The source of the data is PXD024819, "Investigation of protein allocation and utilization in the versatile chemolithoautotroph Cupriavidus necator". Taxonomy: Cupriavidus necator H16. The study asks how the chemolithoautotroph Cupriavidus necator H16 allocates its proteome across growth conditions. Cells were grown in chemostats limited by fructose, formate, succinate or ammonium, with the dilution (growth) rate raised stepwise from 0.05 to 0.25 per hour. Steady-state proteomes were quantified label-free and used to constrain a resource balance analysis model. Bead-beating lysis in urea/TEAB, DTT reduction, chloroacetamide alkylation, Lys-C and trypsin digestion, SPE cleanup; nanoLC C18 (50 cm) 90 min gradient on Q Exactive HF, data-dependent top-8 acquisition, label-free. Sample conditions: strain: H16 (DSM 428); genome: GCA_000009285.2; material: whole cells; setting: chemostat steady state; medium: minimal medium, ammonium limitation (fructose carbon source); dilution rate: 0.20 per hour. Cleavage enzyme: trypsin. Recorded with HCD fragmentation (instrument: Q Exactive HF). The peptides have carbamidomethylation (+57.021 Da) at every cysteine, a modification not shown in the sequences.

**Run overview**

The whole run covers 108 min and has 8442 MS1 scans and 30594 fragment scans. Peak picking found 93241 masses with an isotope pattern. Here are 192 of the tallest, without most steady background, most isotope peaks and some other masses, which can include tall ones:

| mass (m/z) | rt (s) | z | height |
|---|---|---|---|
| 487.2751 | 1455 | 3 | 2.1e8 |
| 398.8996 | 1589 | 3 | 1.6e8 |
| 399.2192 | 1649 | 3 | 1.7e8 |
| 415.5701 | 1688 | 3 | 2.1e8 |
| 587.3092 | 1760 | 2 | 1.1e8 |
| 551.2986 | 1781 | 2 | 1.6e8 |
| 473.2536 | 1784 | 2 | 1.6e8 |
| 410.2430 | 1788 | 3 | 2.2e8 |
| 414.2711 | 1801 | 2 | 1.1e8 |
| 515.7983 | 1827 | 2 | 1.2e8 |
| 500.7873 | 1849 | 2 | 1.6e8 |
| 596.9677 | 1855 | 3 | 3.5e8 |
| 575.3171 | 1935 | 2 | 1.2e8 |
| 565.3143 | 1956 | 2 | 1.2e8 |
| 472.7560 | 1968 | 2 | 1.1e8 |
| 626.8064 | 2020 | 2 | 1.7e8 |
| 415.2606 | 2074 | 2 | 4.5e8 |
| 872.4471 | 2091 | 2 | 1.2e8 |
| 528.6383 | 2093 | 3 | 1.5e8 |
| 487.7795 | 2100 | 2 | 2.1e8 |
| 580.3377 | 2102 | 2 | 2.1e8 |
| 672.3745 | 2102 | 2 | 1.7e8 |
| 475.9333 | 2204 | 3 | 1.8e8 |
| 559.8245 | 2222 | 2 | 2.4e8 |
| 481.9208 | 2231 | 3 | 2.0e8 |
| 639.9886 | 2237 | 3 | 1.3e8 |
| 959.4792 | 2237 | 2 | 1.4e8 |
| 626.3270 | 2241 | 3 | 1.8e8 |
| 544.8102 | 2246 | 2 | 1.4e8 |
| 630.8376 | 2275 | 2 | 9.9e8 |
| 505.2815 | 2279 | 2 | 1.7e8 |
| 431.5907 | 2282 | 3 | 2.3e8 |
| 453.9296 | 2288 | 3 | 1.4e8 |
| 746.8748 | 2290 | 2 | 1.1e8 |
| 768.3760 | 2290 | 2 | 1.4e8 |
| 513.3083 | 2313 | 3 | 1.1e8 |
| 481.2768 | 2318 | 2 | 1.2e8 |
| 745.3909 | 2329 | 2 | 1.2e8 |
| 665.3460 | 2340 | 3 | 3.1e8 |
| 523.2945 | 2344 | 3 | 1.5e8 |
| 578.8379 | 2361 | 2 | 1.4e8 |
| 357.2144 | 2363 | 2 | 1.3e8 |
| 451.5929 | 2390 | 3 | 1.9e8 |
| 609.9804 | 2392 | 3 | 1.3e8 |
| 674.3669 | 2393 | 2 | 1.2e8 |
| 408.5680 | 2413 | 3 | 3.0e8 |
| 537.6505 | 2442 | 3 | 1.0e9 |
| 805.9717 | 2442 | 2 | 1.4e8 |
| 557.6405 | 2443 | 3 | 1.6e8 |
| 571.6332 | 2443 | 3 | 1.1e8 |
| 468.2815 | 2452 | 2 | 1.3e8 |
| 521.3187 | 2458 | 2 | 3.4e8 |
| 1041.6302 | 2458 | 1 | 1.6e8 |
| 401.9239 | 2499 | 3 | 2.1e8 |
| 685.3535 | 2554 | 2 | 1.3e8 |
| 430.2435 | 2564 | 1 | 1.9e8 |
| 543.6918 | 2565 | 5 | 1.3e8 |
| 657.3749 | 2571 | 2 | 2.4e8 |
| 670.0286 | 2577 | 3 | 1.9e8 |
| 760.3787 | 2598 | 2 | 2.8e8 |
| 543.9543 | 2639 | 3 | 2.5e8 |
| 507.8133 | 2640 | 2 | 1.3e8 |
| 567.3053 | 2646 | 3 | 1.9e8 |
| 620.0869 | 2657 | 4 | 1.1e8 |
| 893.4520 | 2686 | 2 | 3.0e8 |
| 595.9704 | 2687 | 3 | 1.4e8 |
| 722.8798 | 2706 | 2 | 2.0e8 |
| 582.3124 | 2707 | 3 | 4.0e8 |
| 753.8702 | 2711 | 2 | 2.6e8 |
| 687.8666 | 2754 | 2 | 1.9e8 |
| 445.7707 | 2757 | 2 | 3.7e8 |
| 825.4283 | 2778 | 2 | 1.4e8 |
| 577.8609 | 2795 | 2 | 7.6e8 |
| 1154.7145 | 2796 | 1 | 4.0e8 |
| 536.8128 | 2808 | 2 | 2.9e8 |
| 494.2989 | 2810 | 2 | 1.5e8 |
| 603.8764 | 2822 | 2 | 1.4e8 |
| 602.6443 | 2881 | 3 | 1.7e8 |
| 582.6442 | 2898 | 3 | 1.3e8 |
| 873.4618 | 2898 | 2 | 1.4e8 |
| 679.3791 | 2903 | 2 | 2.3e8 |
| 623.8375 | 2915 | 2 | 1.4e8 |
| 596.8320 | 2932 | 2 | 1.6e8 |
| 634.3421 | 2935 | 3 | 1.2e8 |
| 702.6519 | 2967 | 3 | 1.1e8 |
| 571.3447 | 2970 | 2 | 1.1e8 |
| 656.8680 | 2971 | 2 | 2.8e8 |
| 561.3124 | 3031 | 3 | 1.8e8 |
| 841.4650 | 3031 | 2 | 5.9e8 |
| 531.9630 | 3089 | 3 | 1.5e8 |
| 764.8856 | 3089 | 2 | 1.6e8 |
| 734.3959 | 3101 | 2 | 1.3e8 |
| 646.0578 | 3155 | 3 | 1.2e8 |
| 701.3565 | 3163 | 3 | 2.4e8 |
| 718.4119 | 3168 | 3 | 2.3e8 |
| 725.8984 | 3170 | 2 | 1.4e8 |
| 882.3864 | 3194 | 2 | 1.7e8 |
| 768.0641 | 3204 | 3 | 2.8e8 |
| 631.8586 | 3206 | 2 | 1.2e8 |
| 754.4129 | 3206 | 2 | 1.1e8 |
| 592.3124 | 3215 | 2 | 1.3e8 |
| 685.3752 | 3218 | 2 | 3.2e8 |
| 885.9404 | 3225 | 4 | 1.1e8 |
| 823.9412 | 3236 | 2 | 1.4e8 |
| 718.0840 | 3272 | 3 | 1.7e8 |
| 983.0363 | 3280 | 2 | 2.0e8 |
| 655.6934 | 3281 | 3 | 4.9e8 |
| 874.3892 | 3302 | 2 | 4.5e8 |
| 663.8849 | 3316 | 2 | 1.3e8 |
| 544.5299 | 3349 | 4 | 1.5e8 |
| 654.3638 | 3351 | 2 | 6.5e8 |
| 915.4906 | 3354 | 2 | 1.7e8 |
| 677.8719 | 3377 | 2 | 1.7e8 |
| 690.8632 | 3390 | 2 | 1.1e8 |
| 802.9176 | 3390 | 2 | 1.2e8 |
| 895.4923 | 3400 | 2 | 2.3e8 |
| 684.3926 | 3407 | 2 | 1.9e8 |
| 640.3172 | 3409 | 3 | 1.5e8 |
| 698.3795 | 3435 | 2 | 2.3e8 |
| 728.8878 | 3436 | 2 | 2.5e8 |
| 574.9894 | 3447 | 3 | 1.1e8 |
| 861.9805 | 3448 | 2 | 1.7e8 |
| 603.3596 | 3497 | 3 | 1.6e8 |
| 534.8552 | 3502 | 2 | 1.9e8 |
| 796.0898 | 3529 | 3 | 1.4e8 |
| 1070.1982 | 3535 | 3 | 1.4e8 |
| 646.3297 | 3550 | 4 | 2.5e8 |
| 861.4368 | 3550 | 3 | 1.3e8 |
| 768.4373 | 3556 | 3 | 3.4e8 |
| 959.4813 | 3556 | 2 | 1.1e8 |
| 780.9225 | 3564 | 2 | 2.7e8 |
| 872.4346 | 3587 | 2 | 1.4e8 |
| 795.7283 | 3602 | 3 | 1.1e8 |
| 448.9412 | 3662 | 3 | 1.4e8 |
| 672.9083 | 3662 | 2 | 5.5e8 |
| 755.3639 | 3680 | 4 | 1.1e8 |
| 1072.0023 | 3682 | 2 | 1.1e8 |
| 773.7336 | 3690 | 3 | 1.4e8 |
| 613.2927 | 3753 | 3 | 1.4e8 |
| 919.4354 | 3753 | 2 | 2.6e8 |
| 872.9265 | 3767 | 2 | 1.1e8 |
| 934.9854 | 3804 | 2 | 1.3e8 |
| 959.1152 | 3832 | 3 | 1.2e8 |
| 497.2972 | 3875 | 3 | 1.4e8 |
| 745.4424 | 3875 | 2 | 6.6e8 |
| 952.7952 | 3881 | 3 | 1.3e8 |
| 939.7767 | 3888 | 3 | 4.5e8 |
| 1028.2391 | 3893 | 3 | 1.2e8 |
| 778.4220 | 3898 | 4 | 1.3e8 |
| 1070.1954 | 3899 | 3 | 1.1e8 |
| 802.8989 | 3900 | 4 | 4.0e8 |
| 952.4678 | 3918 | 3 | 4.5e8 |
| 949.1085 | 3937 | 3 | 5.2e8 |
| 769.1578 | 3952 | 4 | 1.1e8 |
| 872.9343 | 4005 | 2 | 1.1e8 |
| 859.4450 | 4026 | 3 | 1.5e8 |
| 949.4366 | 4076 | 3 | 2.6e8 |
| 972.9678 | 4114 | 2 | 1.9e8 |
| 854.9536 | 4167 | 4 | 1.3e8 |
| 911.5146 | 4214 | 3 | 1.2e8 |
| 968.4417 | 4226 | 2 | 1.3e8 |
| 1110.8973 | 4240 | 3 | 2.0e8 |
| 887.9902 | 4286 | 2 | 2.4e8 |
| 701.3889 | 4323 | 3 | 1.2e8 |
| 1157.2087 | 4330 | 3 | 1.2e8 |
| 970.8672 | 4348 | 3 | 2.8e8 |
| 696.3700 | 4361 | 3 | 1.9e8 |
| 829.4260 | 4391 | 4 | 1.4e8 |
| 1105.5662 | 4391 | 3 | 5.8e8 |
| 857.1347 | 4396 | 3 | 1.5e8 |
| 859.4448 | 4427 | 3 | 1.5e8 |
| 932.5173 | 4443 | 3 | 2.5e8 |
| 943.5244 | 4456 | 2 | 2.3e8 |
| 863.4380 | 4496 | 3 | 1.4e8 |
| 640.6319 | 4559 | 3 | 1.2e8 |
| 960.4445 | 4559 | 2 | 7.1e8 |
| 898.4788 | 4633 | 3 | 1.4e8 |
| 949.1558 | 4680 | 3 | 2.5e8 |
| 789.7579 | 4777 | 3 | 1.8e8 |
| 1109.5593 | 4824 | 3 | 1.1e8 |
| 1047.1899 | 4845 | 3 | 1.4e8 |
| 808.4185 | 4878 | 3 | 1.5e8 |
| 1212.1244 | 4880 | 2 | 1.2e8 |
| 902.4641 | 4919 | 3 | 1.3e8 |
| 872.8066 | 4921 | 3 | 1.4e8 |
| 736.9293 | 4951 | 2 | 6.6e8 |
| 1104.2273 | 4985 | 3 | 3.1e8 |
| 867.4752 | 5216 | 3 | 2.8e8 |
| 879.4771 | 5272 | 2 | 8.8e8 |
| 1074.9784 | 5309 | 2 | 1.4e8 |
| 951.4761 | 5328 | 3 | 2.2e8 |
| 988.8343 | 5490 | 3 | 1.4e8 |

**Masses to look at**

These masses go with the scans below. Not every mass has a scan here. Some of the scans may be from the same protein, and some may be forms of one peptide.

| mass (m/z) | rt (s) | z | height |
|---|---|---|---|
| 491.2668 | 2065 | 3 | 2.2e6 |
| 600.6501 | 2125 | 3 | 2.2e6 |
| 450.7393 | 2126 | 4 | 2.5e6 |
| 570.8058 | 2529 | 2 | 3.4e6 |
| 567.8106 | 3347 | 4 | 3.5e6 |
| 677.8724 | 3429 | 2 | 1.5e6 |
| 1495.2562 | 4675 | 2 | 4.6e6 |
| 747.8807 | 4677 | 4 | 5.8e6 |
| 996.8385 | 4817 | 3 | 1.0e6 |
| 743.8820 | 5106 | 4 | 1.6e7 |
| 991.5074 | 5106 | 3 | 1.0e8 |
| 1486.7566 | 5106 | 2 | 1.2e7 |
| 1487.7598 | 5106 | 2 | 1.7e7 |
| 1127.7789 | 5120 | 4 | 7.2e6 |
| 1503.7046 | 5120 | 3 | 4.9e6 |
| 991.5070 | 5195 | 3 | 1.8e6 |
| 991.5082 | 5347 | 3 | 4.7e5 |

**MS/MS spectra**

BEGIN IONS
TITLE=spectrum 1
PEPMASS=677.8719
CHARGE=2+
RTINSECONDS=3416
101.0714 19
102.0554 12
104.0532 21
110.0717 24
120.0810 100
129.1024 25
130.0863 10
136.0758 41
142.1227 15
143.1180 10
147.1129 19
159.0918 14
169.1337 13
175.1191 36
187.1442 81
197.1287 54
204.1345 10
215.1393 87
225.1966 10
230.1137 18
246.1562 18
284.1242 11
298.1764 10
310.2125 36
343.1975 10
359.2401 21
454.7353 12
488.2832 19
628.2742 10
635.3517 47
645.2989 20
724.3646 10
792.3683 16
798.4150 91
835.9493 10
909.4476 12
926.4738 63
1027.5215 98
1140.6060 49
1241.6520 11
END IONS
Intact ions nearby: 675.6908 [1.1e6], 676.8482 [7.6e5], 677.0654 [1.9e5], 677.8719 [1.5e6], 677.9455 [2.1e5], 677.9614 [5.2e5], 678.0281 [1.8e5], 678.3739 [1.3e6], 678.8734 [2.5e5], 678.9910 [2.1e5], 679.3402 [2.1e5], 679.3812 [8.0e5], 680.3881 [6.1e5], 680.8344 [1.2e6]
Interpretation: LTLTQYFELAR 99%
Source protein: 5-methyltetrahydropteroyltriglutamate--homocysteine methyltransferase (metE, Q0K0V6)
Fragment ions: 101.0714 Q immonium, 102.0554 E immonium, 120.0810 F immonium, 136.0758 Y immonium, 175.1191 y1, 187.1442 a2, 197.1287 b2-H2O, 215.1393 b2, 230.1137 int. TQ, 246.1562 y2, 310.2125 b3-H2O, 343.1975 int. LTQ, 359.2401 y3, 454.7353 y7-H2O 2+, 488.2832 y4, 635.3517 y5, 798.4150 y6, 909.4476 y7-NH3, 926.4738 y7, 1027.5215 y8, 1140.6060 y9, 1241.6520 y10

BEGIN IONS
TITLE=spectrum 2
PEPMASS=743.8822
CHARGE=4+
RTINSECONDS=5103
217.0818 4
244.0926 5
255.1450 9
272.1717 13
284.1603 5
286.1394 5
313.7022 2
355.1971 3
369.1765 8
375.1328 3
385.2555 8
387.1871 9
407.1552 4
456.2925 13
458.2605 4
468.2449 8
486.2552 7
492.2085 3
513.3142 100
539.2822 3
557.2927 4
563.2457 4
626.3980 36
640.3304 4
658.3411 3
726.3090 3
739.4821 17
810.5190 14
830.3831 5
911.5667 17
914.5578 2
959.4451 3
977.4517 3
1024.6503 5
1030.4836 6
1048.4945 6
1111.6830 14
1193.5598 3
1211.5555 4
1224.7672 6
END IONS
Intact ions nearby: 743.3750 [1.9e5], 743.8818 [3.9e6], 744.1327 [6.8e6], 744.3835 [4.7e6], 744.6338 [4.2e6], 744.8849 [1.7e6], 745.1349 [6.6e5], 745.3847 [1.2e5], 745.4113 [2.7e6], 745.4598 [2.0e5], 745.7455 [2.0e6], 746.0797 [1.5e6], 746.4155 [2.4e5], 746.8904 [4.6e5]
Interpretation: GLDTVATGDFAYYDQMLSLTALLGALPR 99%
Source protein: 5-methyltetrahydropteroyltriglutamate--homocysteine methyltransferase (metE, Q0K0V6)
Fragment ions: 217.0818 int. DT, 244.0926 int. DQ, 255.1450 y2-NH3, 272.1717 y2, 286.1394 b3, 313.7022 y6 2+, 369.1765 b4-H2O, 375.1328 int. DQM, 385.2555 y3, 387.1871 b4, 407.1552 int. YDQ, 456.2925 y4, 458.2605 a5, 468.2449 b5-H2O, 486.2552 b5, 513.3142 y5, 539.2822 b6-H2O, 557.2927 b6, 626.3980 y6, 640.3304 b7-H2O, 658.3411 b7, 739.4821 y7, 810.5190 y8, 830.3831 b9, 911.5667 y9, 959.4451 b10-H2O, 977.4517 b10, 1024.6503 y10, 1030.4836 b11-H2O, 1048.4945 b11, 1111.6830 y11, 1211.5555 b12, 1224.7672 y12

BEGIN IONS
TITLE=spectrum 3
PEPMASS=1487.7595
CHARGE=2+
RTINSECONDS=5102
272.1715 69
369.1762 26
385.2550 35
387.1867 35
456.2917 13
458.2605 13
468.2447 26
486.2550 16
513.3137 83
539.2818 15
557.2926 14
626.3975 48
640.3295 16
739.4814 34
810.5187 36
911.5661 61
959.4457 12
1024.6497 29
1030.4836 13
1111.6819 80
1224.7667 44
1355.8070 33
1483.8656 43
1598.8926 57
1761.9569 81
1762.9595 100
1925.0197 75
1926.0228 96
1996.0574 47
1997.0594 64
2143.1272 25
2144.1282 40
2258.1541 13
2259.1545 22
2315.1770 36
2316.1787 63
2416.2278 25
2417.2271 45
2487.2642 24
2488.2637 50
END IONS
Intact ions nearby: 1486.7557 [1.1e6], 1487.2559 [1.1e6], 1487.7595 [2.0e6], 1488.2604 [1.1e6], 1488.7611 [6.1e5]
Interpretation: GLDTVATGDFAYYDQMLSLTALLGALPR as its M+2 isotope 99%
Source protein: 5-methyltetrahydropteroyltriglutamate--homocysteine methyltransferase (metE, Q0K0V6)
Fragment ions: 272.1715 y2, 369.1762 b4-H2O, 385.2550 y3, 387.1867 b4, 456.2917 y4, 458.2605 a5, 468.2447 b5-H2O, 486.2550 b5, 513.3137 y5, 539.2818 b6-H2O, 557.2926 b6, 626.3975 y6, 640.3295 b7-H2O, 739.4814 y7, 810.5187 y8, 911.5661 y9, 959.4457 b10-H2O, 1024.6497 y10, 1030.4836 b11-H2O, 1111.6819 y11, 1224.7667 y12, 1355.8070 y13, 1483.8656 y14, 1598.8926 y15, 1761.9569 y16, 1762.9595 y16 isotope, 1925.0197 y17, 1926.0228 y17 isotope, 1996.0574 y18, 1997.0594 y18 isotope, 2143.1272 y19, 2144.1282 y19 isotope, 2258.1541 y20, 2259.1545 y20 isotope, 2315.1770 y21, 2316.1787 y21 isotope, 2416.2278 y22, 2417.2271 y22 isotope, 2487.2642 y23, 2488.2637 y23 isotope

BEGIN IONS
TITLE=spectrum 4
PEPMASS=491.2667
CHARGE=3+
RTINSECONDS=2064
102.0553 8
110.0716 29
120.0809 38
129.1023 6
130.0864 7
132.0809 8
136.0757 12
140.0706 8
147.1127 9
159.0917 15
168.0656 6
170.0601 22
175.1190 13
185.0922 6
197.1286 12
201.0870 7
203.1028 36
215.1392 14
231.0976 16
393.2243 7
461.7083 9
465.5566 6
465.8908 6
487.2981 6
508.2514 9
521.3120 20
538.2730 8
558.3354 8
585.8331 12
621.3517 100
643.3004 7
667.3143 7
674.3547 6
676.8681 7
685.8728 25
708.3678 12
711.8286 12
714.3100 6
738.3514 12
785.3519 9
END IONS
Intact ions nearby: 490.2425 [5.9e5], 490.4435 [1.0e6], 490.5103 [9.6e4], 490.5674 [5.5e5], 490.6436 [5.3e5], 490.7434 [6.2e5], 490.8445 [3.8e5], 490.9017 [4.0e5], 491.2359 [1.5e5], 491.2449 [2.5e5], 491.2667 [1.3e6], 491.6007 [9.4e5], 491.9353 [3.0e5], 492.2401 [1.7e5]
Interpretation: TEAELRDVAAQLR 99%
Source protein: 5-methyltetrahydropteroyltriglutamate--homocysteine methyltransferase (metE, Q0K0V6)
Fragment ions: 102.0553 E immonium, 175.1190 y1, 201.0870 int. EA, 203.1028 a2, 231.0976 b2, 487.2981 y4, 521.3120 y9 2+, 558.3354 y5, 585.8331 y10 2+, 621.3517 y11 2+, 676.8681 y12-H2O 2+, 685.8728 y12 2+

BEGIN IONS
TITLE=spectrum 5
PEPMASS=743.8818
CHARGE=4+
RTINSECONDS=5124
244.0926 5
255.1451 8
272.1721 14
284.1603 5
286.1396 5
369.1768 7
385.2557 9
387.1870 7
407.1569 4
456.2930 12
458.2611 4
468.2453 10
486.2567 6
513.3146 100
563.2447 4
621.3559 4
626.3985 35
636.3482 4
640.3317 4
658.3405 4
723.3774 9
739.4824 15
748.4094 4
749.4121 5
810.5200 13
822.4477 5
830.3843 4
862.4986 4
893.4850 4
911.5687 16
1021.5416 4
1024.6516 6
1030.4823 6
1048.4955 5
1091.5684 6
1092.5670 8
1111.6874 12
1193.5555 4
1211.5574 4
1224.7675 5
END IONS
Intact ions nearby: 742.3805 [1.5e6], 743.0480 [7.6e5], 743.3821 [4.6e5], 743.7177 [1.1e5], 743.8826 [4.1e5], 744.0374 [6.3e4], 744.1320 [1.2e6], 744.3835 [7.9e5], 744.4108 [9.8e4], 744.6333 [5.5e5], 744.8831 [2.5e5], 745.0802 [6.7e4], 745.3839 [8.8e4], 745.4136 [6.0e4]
Same precursor as scan 2 and at about the same time. Recurring here: scan 2's y5, y6, y7, y8, y9, y10, y11 and y12.
Interpretation: GLDTVATGDFAYYDQMLSLTALLGALPR 99%
Source protein: 5-methyltetrahydropteroyltriglutamate--homocysteine methyltransferase (metE, Q0K0V6)
Fragment ions: 244.0926 int. DQ, 255.1451 y2-NH3, 272.1721 y2, 286.1396 b3, 369.1768 b4-H2O, 385.2557 y3, 387.1870 b4, 407.1569 int. YDQ, 456.2930 y4, 458.2611 a5, 468.2453 b5-H2O, 486.2567 b5, 513.3146 y5, 626.3985 y6, 640.3317 b7-H2O, 658.3405 b7, 739.4824 y7, 810.5200 y8, 830.3843 b9, 911.5687 y9, 1024.6516 y10, 1030.4823 b11-H2O, 1048.4955 b11, 1111.6874 y11, 1193.5555 b12-H2O, 1211.5574 b12, 1224.7675 y12

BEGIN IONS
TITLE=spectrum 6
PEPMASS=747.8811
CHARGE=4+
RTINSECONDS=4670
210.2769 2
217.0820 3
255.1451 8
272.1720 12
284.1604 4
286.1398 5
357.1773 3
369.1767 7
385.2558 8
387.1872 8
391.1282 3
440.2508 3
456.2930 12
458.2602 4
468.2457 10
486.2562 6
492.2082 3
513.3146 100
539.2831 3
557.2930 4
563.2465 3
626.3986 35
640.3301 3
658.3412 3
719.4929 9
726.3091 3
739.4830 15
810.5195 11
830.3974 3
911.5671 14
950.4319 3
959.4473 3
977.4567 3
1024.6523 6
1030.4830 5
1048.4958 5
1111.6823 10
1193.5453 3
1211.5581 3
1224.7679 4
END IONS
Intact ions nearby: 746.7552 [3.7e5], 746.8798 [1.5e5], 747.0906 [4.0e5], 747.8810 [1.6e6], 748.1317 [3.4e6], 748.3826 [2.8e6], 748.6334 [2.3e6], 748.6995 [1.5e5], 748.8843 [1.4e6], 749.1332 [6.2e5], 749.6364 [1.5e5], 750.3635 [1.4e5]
Compared with scan 2, the neutral mass is about 16.00 Da heavier. The peaks in common include scan 2's y5, y6, y7, y8, y9, y10, y11 and y12.
Interpretation: GLDTVATGDFAYYDQM(+15.99)LSLTALLGALPR 99%
Source protein: 5-methyltetrahydropteroyltriglutamate--homocysteine methyltransferase (metE, Q0K0V6)
Fragment ions: 217.0820 int. DT, 255.1451 y2-NH3, 272.1720 y2, 286.1398 b3, 369.1767 b4-H2O, 385.2558 y3, 387.1872 b4, 391.1282 int. DQM(+15.99), 456.2930 y4, 458.2602 a5, 468.2457 b5-H2O, 486.2562 b5, 513.3146 y5, 539.2831 b6-H2O, 557.2930 b6, 626.3986 y6, 640.3301 b7-H2O, 658.3412 b7, 739.4830 y7, 810.5195 y8, 911.5671 y9, 959.4473 b10-H2O, 977.4567 b10, 1024.6523 y10, 1030.4830 b11-H2O, 1048.4958 b11, 1111.6823 y11, 1193.5453 b12-H2O, 1211.5581 b12, 1224.7679 y12

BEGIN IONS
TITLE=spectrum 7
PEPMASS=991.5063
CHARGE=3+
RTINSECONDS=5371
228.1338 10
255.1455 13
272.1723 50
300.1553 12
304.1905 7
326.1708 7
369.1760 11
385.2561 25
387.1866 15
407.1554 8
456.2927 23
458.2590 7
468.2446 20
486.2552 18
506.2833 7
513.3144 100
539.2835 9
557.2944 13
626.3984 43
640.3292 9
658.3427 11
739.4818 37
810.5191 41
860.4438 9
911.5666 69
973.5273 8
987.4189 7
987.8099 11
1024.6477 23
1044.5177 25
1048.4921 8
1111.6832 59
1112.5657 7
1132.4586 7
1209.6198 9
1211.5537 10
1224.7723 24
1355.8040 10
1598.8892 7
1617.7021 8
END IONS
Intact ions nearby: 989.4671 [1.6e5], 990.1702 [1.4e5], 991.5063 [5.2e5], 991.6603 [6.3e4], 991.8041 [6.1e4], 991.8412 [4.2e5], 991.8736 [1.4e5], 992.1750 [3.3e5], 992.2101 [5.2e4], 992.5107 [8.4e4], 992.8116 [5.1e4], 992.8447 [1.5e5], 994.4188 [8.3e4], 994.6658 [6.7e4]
Same neutral mass as scan 5, at another charge, but 4 min later. The peaks in common include that scan's y5, y6, y7, y8, y9, y10, y11 and y12.
Interpretation: GLDTVATGDFAYYDQMLSLTALLGALPR 99%
Source protein: 5-methyltetrahydropteroyltriglutamate--homocysteine methyltransferase (metE, Q0K0V6)
Fragment ions: 255.1455 y2-NH3, 272.1723 y2, 369.1760 b4-H2O, 385.2561 y3, 387.1866 b4, 407.1554 int. YDQ, 456.2927 y4, 458.2590 a5, 468.2446 b5-H2O, 486.2552 b5, 513.3144 y5, 539.2835 b6-H2O, 557.2944 b6, 626.3984 y6, 640.3292 b7-H2O, 658.3427 b7, 739.4818 y7, 810.5191 y8, 911.5666 y9, 1024.6477 y10, 1048.4921 b11, 1111.6832 y11, 1211.5537 b12, 1224.7723 y12, 1355.8040 y13, 1598.8892 y15, 1617.7021 b15

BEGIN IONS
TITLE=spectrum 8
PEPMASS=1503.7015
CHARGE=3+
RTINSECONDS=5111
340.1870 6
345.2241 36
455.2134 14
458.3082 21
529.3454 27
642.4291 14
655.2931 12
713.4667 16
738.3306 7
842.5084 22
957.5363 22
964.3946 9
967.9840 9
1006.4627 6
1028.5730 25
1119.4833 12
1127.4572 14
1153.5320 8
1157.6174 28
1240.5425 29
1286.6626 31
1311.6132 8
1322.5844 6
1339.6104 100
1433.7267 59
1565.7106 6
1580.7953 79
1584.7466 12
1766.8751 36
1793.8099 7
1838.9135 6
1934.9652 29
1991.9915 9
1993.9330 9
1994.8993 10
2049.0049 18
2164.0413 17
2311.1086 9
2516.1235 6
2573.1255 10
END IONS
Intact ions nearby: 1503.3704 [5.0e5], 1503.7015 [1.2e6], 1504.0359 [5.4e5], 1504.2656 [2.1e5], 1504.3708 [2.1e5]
Interpretation: WFDTNYHYLVPELDAETTFDGGPAWFFEEADEALALGLR as its M+3 isotope 99%
Source protein: 5-methyltetrahydropteroyltriglutamate--homocysteine methyltransferase (metE, Q0K0V6)
Fragment ions: 340.1870 int. PEL, 345.2241 y3, 455.2134 int. PELD, 458.3082 y4, 529.3454 y5, 642.4291 y6, 655.2931 int. PELDAE, 713.4667 y7, 842.5084 y8, 957.5363 y9, 964.3946 b7, 967.9840 y17 2+, 1028.5730 y10, 1127.4572 b8, 1157.6174 y11, 1240.5425 b9, 1286.6626 y12, 1311.6132 a10, 1322.5844 b10-NH3, 1339.6104 b10, 1433.7267 y13, 1565.7106 b12, 1580.7953 y14, 1766.8751 y15, 1793.8099 b14, 1934.9652 y17, 1991.9915 y18, 2049.0049 y19, 2164.0413 y20, 2311.1086 y21

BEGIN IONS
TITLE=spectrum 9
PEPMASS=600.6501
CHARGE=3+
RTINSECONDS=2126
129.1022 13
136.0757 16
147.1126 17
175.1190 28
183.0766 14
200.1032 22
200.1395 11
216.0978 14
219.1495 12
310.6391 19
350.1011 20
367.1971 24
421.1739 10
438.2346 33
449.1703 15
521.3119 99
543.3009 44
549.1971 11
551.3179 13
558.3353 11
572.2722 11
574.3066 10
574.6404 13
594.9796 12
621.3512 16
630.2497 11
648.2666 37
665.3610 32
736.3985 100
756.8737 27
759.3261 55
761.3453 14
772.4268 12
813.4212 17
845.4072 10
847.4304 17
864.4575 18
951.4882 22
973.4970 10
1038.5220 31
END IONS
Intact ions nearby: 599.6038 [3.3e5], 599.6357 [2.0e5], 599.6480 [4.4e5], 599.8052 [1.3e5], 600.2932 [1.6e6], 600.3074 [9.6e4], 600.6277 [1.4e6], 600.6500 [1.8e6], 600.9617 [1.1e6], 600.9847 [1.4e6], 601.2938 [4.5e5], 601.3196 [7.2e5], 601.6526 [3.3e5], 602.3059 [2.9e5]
Relative to scan 4, the neutral mass is about 328.15 Da heavier. Recurring here: that scan's y1, y5, y9 2+ and y11 2+.
Interpretation: GDRTEAELRDVAAQLR 99%
Source protein: 5-methyltetrahydropteroyltriglutamate--homocysteine methyltransferase (metE, Q0K0V6)
Fragment ions: 175.1190 y1, 200.1032 int. AQ, 521.3119 y9 2+, 543.3009 y14 3+, 558.3353 y5, 572.2722 b10 2+, 594.9796 precursor-NH3 3+, 621.3512 y11 2+, 736.3985 y13 2+, 756.8737 b14 2+, 759.3261 b7, 772.4268 y7, 813.4212 b15 2+

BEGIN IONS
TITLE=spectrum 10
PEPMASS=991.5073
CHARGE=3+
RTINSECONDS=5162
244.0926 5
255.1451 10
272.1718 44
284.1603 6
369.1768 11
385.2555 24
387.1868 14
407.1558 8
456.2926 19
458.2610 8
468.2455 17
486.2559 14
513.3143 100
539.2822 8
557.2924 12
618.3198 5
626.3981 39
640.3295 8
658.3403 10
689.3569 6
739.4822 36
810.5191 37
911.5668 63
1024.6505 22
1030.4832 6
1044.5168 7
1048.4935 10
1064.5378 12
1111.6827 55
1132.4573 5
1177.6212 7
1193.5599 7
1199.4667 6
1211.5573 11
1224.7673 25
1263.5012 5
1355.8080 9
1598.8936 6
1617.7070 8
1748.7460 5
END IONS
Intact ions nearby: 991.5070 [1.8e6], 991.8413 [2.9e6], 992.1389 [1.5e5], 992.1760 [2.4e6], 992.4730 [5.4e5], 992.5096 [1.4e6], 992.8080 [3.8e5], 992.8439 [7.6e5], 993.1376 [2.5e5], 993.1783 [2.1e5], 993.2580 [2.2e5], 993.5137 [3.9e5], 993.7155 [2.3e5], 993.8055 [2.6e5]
Same neutral mass as scan 2, at another charge. Recurring here: scan 2's y5, y6, y7, y8, y9, y10, y11 and y12.
Interpretation: GLDTVATGDFAYYDQMLSLTALLGALPR 99%
Source protein: 5-methyltetrahydropteroyltriglutamate--homocysteine methyltransferase (metE, Q0K0V6)
Fragment ions: 244.0926 int. DQ, 255.1451 y2-NH3, 272.1718 y2, 369.1768 b4-H2O, 385.2555 y3, 387.1868 b4, 407.1558 int. YDQ, 456.2926 y4, 458.2610 a5, 468.2455 b5-H2O, 486.2559 b5, 513.3143 y5, 539.2822 b6-H2O, 557.2924 b6, 626.3981 y6, 640.3295 b7-H2O, 658.3403 b7, 739.4822 y7, 810.5191 y8, 911.5668 y9, 1024.6505 y10, 1030.4832 b11-H2O, 1048.4935 b11, 1111.6827 y11, 1211.5573 b12, 1224.7673 y12, 1355.8080 y13, 1598.8936 y15, 1617.7070 b15, 1748.7460 b16
Probable second peptide in the scan: FAEAMGDDFNTPIAMSVLFDLASEINR, charge 3, m/z 992.14; its peaks: 618.3198 y5, 689.3569 y6, 1064.5378 y9, 1177.6212 y10, 1199.4667 b11

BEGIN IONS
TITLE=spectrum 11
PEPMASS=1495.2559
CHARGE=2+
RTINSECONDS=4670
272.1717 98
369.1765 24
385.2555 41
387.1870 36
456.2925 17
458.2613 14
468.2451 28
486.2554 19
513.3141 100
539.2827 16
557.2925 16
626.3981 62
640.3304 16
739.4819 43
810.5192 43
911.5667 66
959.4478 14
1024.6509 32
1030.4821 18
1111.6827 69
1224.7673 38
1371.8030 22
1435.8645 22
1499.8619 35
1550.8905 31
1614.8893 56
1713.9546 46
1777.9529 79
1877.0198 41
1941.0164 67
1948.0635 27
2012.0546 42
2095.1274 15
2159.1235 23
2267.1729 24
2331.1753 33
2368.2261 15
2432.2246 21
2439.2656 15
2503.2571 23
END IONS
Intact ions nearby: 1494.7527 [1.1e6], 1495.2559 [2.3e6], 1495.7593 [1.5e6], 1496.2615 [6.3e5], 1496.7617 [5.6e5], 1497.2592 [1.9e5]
Interpretation: GLDTVATGDFAYYDQM(+15.99)LSLTALLGALPR as its M+1 isotope 99%
Source protein: 5-methyltetrahydropteroyltriglutamate--homocysteine methyltransferase (metE, Q0K0V6)
Fragment ions: 272.1717 y2, 369.1765 b4-H2O, 385.2555 y3, 387.1870 b4, 456.2925 y4, 458.2613 a5, 468.2451 b5-H2O, 486.2554 b5, 513.3141 y5, 539.2827 b6-H2O, 557.2925 b6, 626.3981 y6, 640.3304 b7-H2O, 739.4819 y7, 810.5192 y8, 911.5667 y9, 959.4478 b10-H2O, 1024.6509 y10, 1030.4821 b11-H2O, 1111.6827 y11, 1224.7673 y12, 1371.8030 y13, 1435.8645 y14-CH4SO, 1499.8619 y14, 1550.8905 y15-CH4SO, 1614.8893 y15, 1713.9546 y16-CH4SO, 1777.9529 y16, 1877.0198 y17-CH4SO, 1941.0164 y17, 1948.0635 y18-CH4SO, 2012.0546 y18, 2095.1274 y19-CH4SO, 2159.1235 y19, 2267.1729 y21-CH4SO, 2331.1753 y21, 2368.2261 y22-CH4SO, 2432.2246 y22, 2439.2656 y23-CH4SO, 2503.2571 y23

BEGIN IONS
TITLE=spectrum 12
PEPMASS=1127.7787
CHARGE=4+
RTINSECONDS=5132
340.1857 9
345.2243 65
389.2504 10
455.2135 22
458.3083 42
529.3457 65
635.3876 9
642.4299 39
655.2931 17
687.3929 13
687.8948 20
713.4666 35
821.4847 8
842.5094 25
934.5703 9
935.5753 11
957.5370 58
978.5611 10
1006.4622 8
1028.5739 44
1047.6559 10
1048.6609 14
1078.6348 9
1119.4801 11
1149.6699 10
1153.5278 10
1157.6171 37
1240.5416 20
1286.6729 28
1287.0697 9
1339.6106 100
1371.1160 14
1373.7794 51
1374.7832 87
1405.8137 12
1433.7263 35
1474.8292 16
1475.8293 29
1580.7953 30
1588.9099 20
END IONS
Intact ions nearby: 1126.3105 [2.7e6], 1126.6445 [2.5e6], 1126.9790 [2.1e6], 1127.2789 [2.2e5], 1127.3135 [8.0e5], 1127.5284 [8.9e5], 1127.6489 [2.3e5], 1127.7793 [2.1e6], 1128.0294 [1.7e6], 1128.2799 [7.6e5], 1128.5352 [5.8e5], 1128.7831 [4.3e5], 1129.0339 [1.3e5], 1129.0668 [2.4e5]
Interpretation: WFDTNYHYLVPELDAETTFDGGPAWFFEEADEALALGLR as its M+2 isotope 90%
Source protein: 5-methyltetrahydropteroyltriglutamate--homocysteine methyltransferase (metE, Q0K0V6)
Fragment ions: 340.1857 int. PEL, 345.2243 y3, 455.2135 int. PELD, 458.3083 y4, 529.3457 y5, 642.4299 y6, 655.2931 int. PELDAE, 713.4666 y7, 842.5094 y8, 957.5370 y9, 1028.5739 y10, 1157.6171 y11, 1240.5416 b9, 1339.6106 b10, 1433.7263 y13, 1580.7953 y14

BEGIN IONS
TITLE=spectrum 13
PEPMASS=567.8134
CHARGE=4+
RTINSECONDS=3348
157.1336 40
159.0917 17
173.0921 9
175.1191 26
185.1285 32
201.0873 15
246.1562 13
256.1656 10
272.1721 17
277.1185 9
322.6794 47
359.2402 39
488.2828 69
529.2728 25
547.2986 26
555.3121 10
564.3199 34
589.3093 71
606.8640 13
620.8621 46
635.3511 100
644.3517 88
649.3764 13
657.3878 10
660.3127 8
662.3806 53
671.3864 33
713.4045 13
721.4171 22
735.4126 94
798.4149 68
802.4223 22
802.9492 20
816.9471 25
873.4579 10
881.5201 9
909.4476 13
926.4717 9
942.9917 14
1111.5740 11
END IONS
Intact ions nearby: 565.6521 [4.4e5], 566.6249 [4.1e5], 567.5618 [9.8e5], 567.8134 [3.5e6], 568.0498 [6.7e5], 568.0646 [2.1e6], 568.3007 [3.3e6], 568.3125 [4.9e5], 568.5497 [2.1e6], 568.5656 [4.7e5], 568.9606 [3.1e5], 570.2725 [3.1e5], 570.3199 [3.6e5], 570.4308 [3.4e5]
Interpretation: RFGLDPARLTLTQYFELAR as its M+1 isotope 99%
Source protein: 5-methyltetrahydropteroyltriglutamate--homocysteine methyltransferase (metE, Q0K0V6)
Fragment ions: 157.1336 int. LA-CO, 175.1191 y1, 185.1285 int. LA, 246.1562 y2, 277.1185 int. FE, 359.2402 y3, 488.2828 y4, 555.3121 b10-H2O 2+, 564.3199 b10 2+, 589.3093 b5, 620.8621 b11 2+, 635.3511 y5, 662.3806 b12-H2O 2+, 671.3864 b12 2+, 735.4126 b13 2+, 798.4149 y6, 816.9471 b14 2+, 909.4476 y7-NH3, 926.4717 y7

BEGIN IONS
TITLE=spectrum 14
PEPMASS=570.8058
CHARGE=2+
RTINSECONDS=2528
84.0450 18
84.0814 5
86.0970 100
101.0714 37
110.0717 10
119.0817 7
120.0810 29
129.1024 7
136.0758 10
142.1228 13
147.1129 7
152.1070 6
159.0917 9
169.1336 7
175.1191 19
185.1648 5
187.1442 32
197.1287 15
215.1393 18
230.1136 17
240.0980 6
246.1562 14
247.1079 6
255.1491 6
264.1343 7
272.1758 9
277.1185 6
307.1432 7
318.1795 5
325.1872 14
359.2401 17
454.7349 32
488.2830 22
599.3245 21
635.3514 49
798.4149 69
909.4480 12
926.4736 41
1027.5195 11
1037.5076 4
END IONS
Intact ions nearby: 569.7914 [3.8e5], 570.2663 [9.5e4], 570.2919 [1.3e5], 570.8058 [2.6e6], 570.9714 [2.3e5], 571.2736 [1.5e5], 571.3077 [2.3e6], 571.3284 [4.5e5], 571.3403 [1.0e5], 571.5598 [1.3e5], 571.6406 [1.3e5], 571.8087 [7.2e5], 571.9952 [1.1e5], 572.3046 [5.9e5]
Against scan 1, this peptide measures about 214.13 Da lighter. Shared peaks include scan 1's y1, y2, y3, y4, y5, y6, y7 and y8.
Interpretation: LTQYFELAR 99%
Source protein: 5-methyltetrahydropteroyltriglutamate--homocysteine methyltransferase (metE, Q0K0V6)
Fragment ions: 84.0450 E-H2O immonium, 86.0970 L/I immonium, 101.0714 Q immonium, 120.0810 F immonium, 136.0758 Y immonium, 175.1191 y1, 187.1442 a2, 197.1287 b2-H2O, 215.1393 b2, 230.1136 int. TQ, 246.1562 y2, 277.1185 int. FE, 318.1795 y5 2+, 325.1872 b3-H2O, 359.2401 y3, 454.7349 y7-H2O 2+, 488.2830 y4, 635.3514 y5, 798.4149 y6, 909.4480 y7-NH3, 926.4736 y7, 1027.5195 y8

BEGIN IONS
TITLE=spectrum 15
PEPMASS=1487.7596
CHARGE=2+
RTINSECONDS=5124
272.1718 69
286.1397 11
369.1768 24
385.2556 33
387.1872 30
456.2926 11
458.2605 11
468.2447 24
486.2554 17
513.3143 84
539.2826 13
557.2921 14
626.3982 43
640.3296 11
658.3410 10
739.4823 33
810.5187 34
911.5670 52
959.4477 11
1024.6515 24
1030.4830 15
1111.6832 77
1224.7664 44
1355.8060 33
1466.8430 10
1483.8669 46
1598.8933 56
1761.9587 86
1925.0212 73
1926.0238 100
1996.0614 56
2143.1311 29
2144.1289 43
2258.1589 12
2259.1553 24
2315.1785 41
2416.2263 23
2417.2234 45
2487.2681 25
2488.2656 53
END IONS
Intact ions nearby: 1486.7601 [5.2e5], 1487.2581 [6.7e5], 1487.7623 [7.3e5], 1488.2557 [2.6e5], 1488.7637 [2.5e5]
Interpretation: GLDTVATGDFAYYDQMLSLTALLGALPR as its M+2 isotope 99%
Source protein: 5-methyltetrahydropteroyltriglutamate--homocysteine methyltransferase (metE, Q0K0V6)
Fragment ions: 272.1718 y2, 286.1397 b3, 369.1768 b4-H2O, 385.2556 y3, 387.1872 b4, 456.2926 y4, 458.2605 a5, 468.2447 b5-H2O, 486.2554 b5, 513.3143 y5, 539.2826 b6-H2O, 557.2921 b6, 626.3982 y6, 640.3296 b7-H2O, 658.3410 b7, 739.4823 y7, 810.5187 y8, 911.5670 y9, 959.4477 b10-H2O, 1024.6515 y10, 1030.4830 b11-H2O, 1111.6832 y11, 1224.7664 y12, 1355.8060 y13, 1466.8430 y14-NH3, 1483.8669 y14, 1598.8933 y15, 1761.9587 y16, 1925.0212 y17, 1926.0238 y17 isotope, 1996.0614 y18, 2143.1311 y19, 2144.1289 y19 isotope, 2258.1589 y20, 2259.1553 y20 isotope, 2315.1785 y21, 2416.2263 y22, 2417.2234 y22 isotope, 2487.2681 y23, 2488.2656 y23 isotope

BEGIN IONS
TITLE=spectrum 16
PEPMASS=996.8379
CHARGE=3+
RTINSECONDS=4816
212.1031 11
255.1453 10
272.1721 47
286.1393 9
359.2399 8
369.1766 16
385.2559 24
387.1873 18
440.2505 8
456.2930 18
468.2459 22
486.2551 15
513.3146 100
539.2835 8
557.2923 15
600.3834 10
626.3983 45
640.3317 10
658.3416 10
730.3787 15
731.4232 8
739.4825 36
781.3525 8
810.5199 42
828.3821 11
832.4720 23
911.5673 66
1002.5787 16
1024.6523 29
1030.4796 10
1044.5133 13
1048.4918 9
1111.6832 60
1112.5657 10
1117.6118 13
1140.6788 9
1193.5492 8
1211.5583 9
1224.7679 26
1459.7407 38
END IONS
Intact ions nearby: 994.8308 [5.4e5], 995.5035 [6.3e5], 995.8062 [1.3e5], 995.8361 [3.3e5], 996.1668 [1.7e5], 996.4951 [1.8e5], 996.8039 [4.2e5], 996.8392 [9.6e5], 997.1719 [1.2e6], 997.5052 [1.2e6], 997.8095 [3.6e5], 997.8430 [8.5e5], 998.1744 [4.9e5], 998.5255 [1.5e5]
The same neutral mass as scan 6, at another charge, but 2 min later. Recurring here: that scan's y5, y6, y7, y8, y9, y10, y11 and y12.
Interpretation: GLDTVATGDFAYYDQM(+15.99)LSLTALLGALPR 99%
Source protein: 5-methyltetrahydropteroyltriglutamate--homocysteine methyltransferase (metE, Q0K0V6)
Fragment ions: 255.1453 y2-NH3, 272.1721 y2, 286.1393 b3, 369.1766 b4-H2O, 385.2559 y3, 387.1873 b4, 456.2930 y4, 468.2459 b5-H2O, 486.2551 b5, 513.3146 y5, 539.2835 b6-H2O, 557.2923 b6, 626.3983 y6, 640.3317 b7-H2O, 658.3416 b7, 739.4825 y7, 810.5199 y8, 911.5673 y9, 1024.6523 y10, 1030.4796 b11-H2O, 1048.4918 b11, 1111.6832 y11, 1193.5492 b12-H2O, 1211.5583 b12, 1224.7679 y12

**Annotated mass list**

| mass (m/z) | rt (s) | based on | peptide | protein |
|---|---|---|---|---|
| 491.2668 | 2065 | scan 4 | TEAELRDVAAQLR | metE |
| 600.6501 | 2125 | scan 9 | GDRTEAELRDVAAQLR | metE |
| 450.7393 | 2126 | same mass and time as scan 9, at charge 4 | GDRTEAELRDVAAQLR | metE |
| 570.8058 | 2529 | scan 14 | LTQYFELAR | metE |
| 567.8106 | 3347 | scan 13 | RFGLDPARLTLTQYFELAR as its M+1 isotope | metE |
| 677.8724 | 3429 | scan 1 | LTLTQYFELAR | metE |
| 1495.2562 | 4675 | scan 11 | GLDTVATGDFAYYDQM(+15.99)LSLTALLGALPR as its M+1 isotope | metE |
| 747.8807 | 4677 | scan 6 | GLDTVATGDFAYYDQM(+15.99)LSLTALLGALPR | metE |
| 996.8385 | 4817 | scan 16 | GLDTVATGDFAYYDQM(+15.99)LSLTALLGALPR | metE |
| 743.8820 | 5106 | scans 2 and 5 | GLDTVATGDFAYYDQMLSLTALLGALPR | metE |
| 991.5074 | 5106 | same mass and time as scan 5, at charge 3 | GLDTVATGDFAYYDQMLSLTALLGALPR | metE |
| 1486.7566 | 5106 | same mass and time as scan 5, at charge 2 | GLDTVATGDFAYYDQMLSLTALLGALPR | metE |
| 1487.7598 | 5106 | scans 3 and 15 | GLDTVATGDFAYYDQMLSLTALLGALPR as its M+2 isotope | metE |
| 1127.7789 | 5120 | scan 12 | WFDTNYHYLVPELDAETTFDGGPAWFFEEADEALALGLR as its M+2 isotope | metE |
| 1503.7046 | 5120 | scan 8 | WFDTNYHYLVPELDAETTFDGGPAWFFEEADEALALGLR as its M+3 isotope | metE |
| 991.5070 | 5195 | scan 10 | GLDTVATGDFAYYDQMLSLTALLGALPR | metE |
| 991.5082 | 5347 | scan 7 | GLDTVATGDFAYYDQMLSLTALLGALPR | metE |

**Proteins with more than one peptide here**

- Scans 1, 2, 3, 4, 5, 6, 7, 8, 9, 10, 11, 12, 13, 14, 15 and 16: 7 peptides of 5-methyltetrahydropteroyltriglutamate--homocysteine methyltransferase (metE, Q0K0V6). These scans cover residues 28-43, 54-100 and 113-151 of its 792 residues.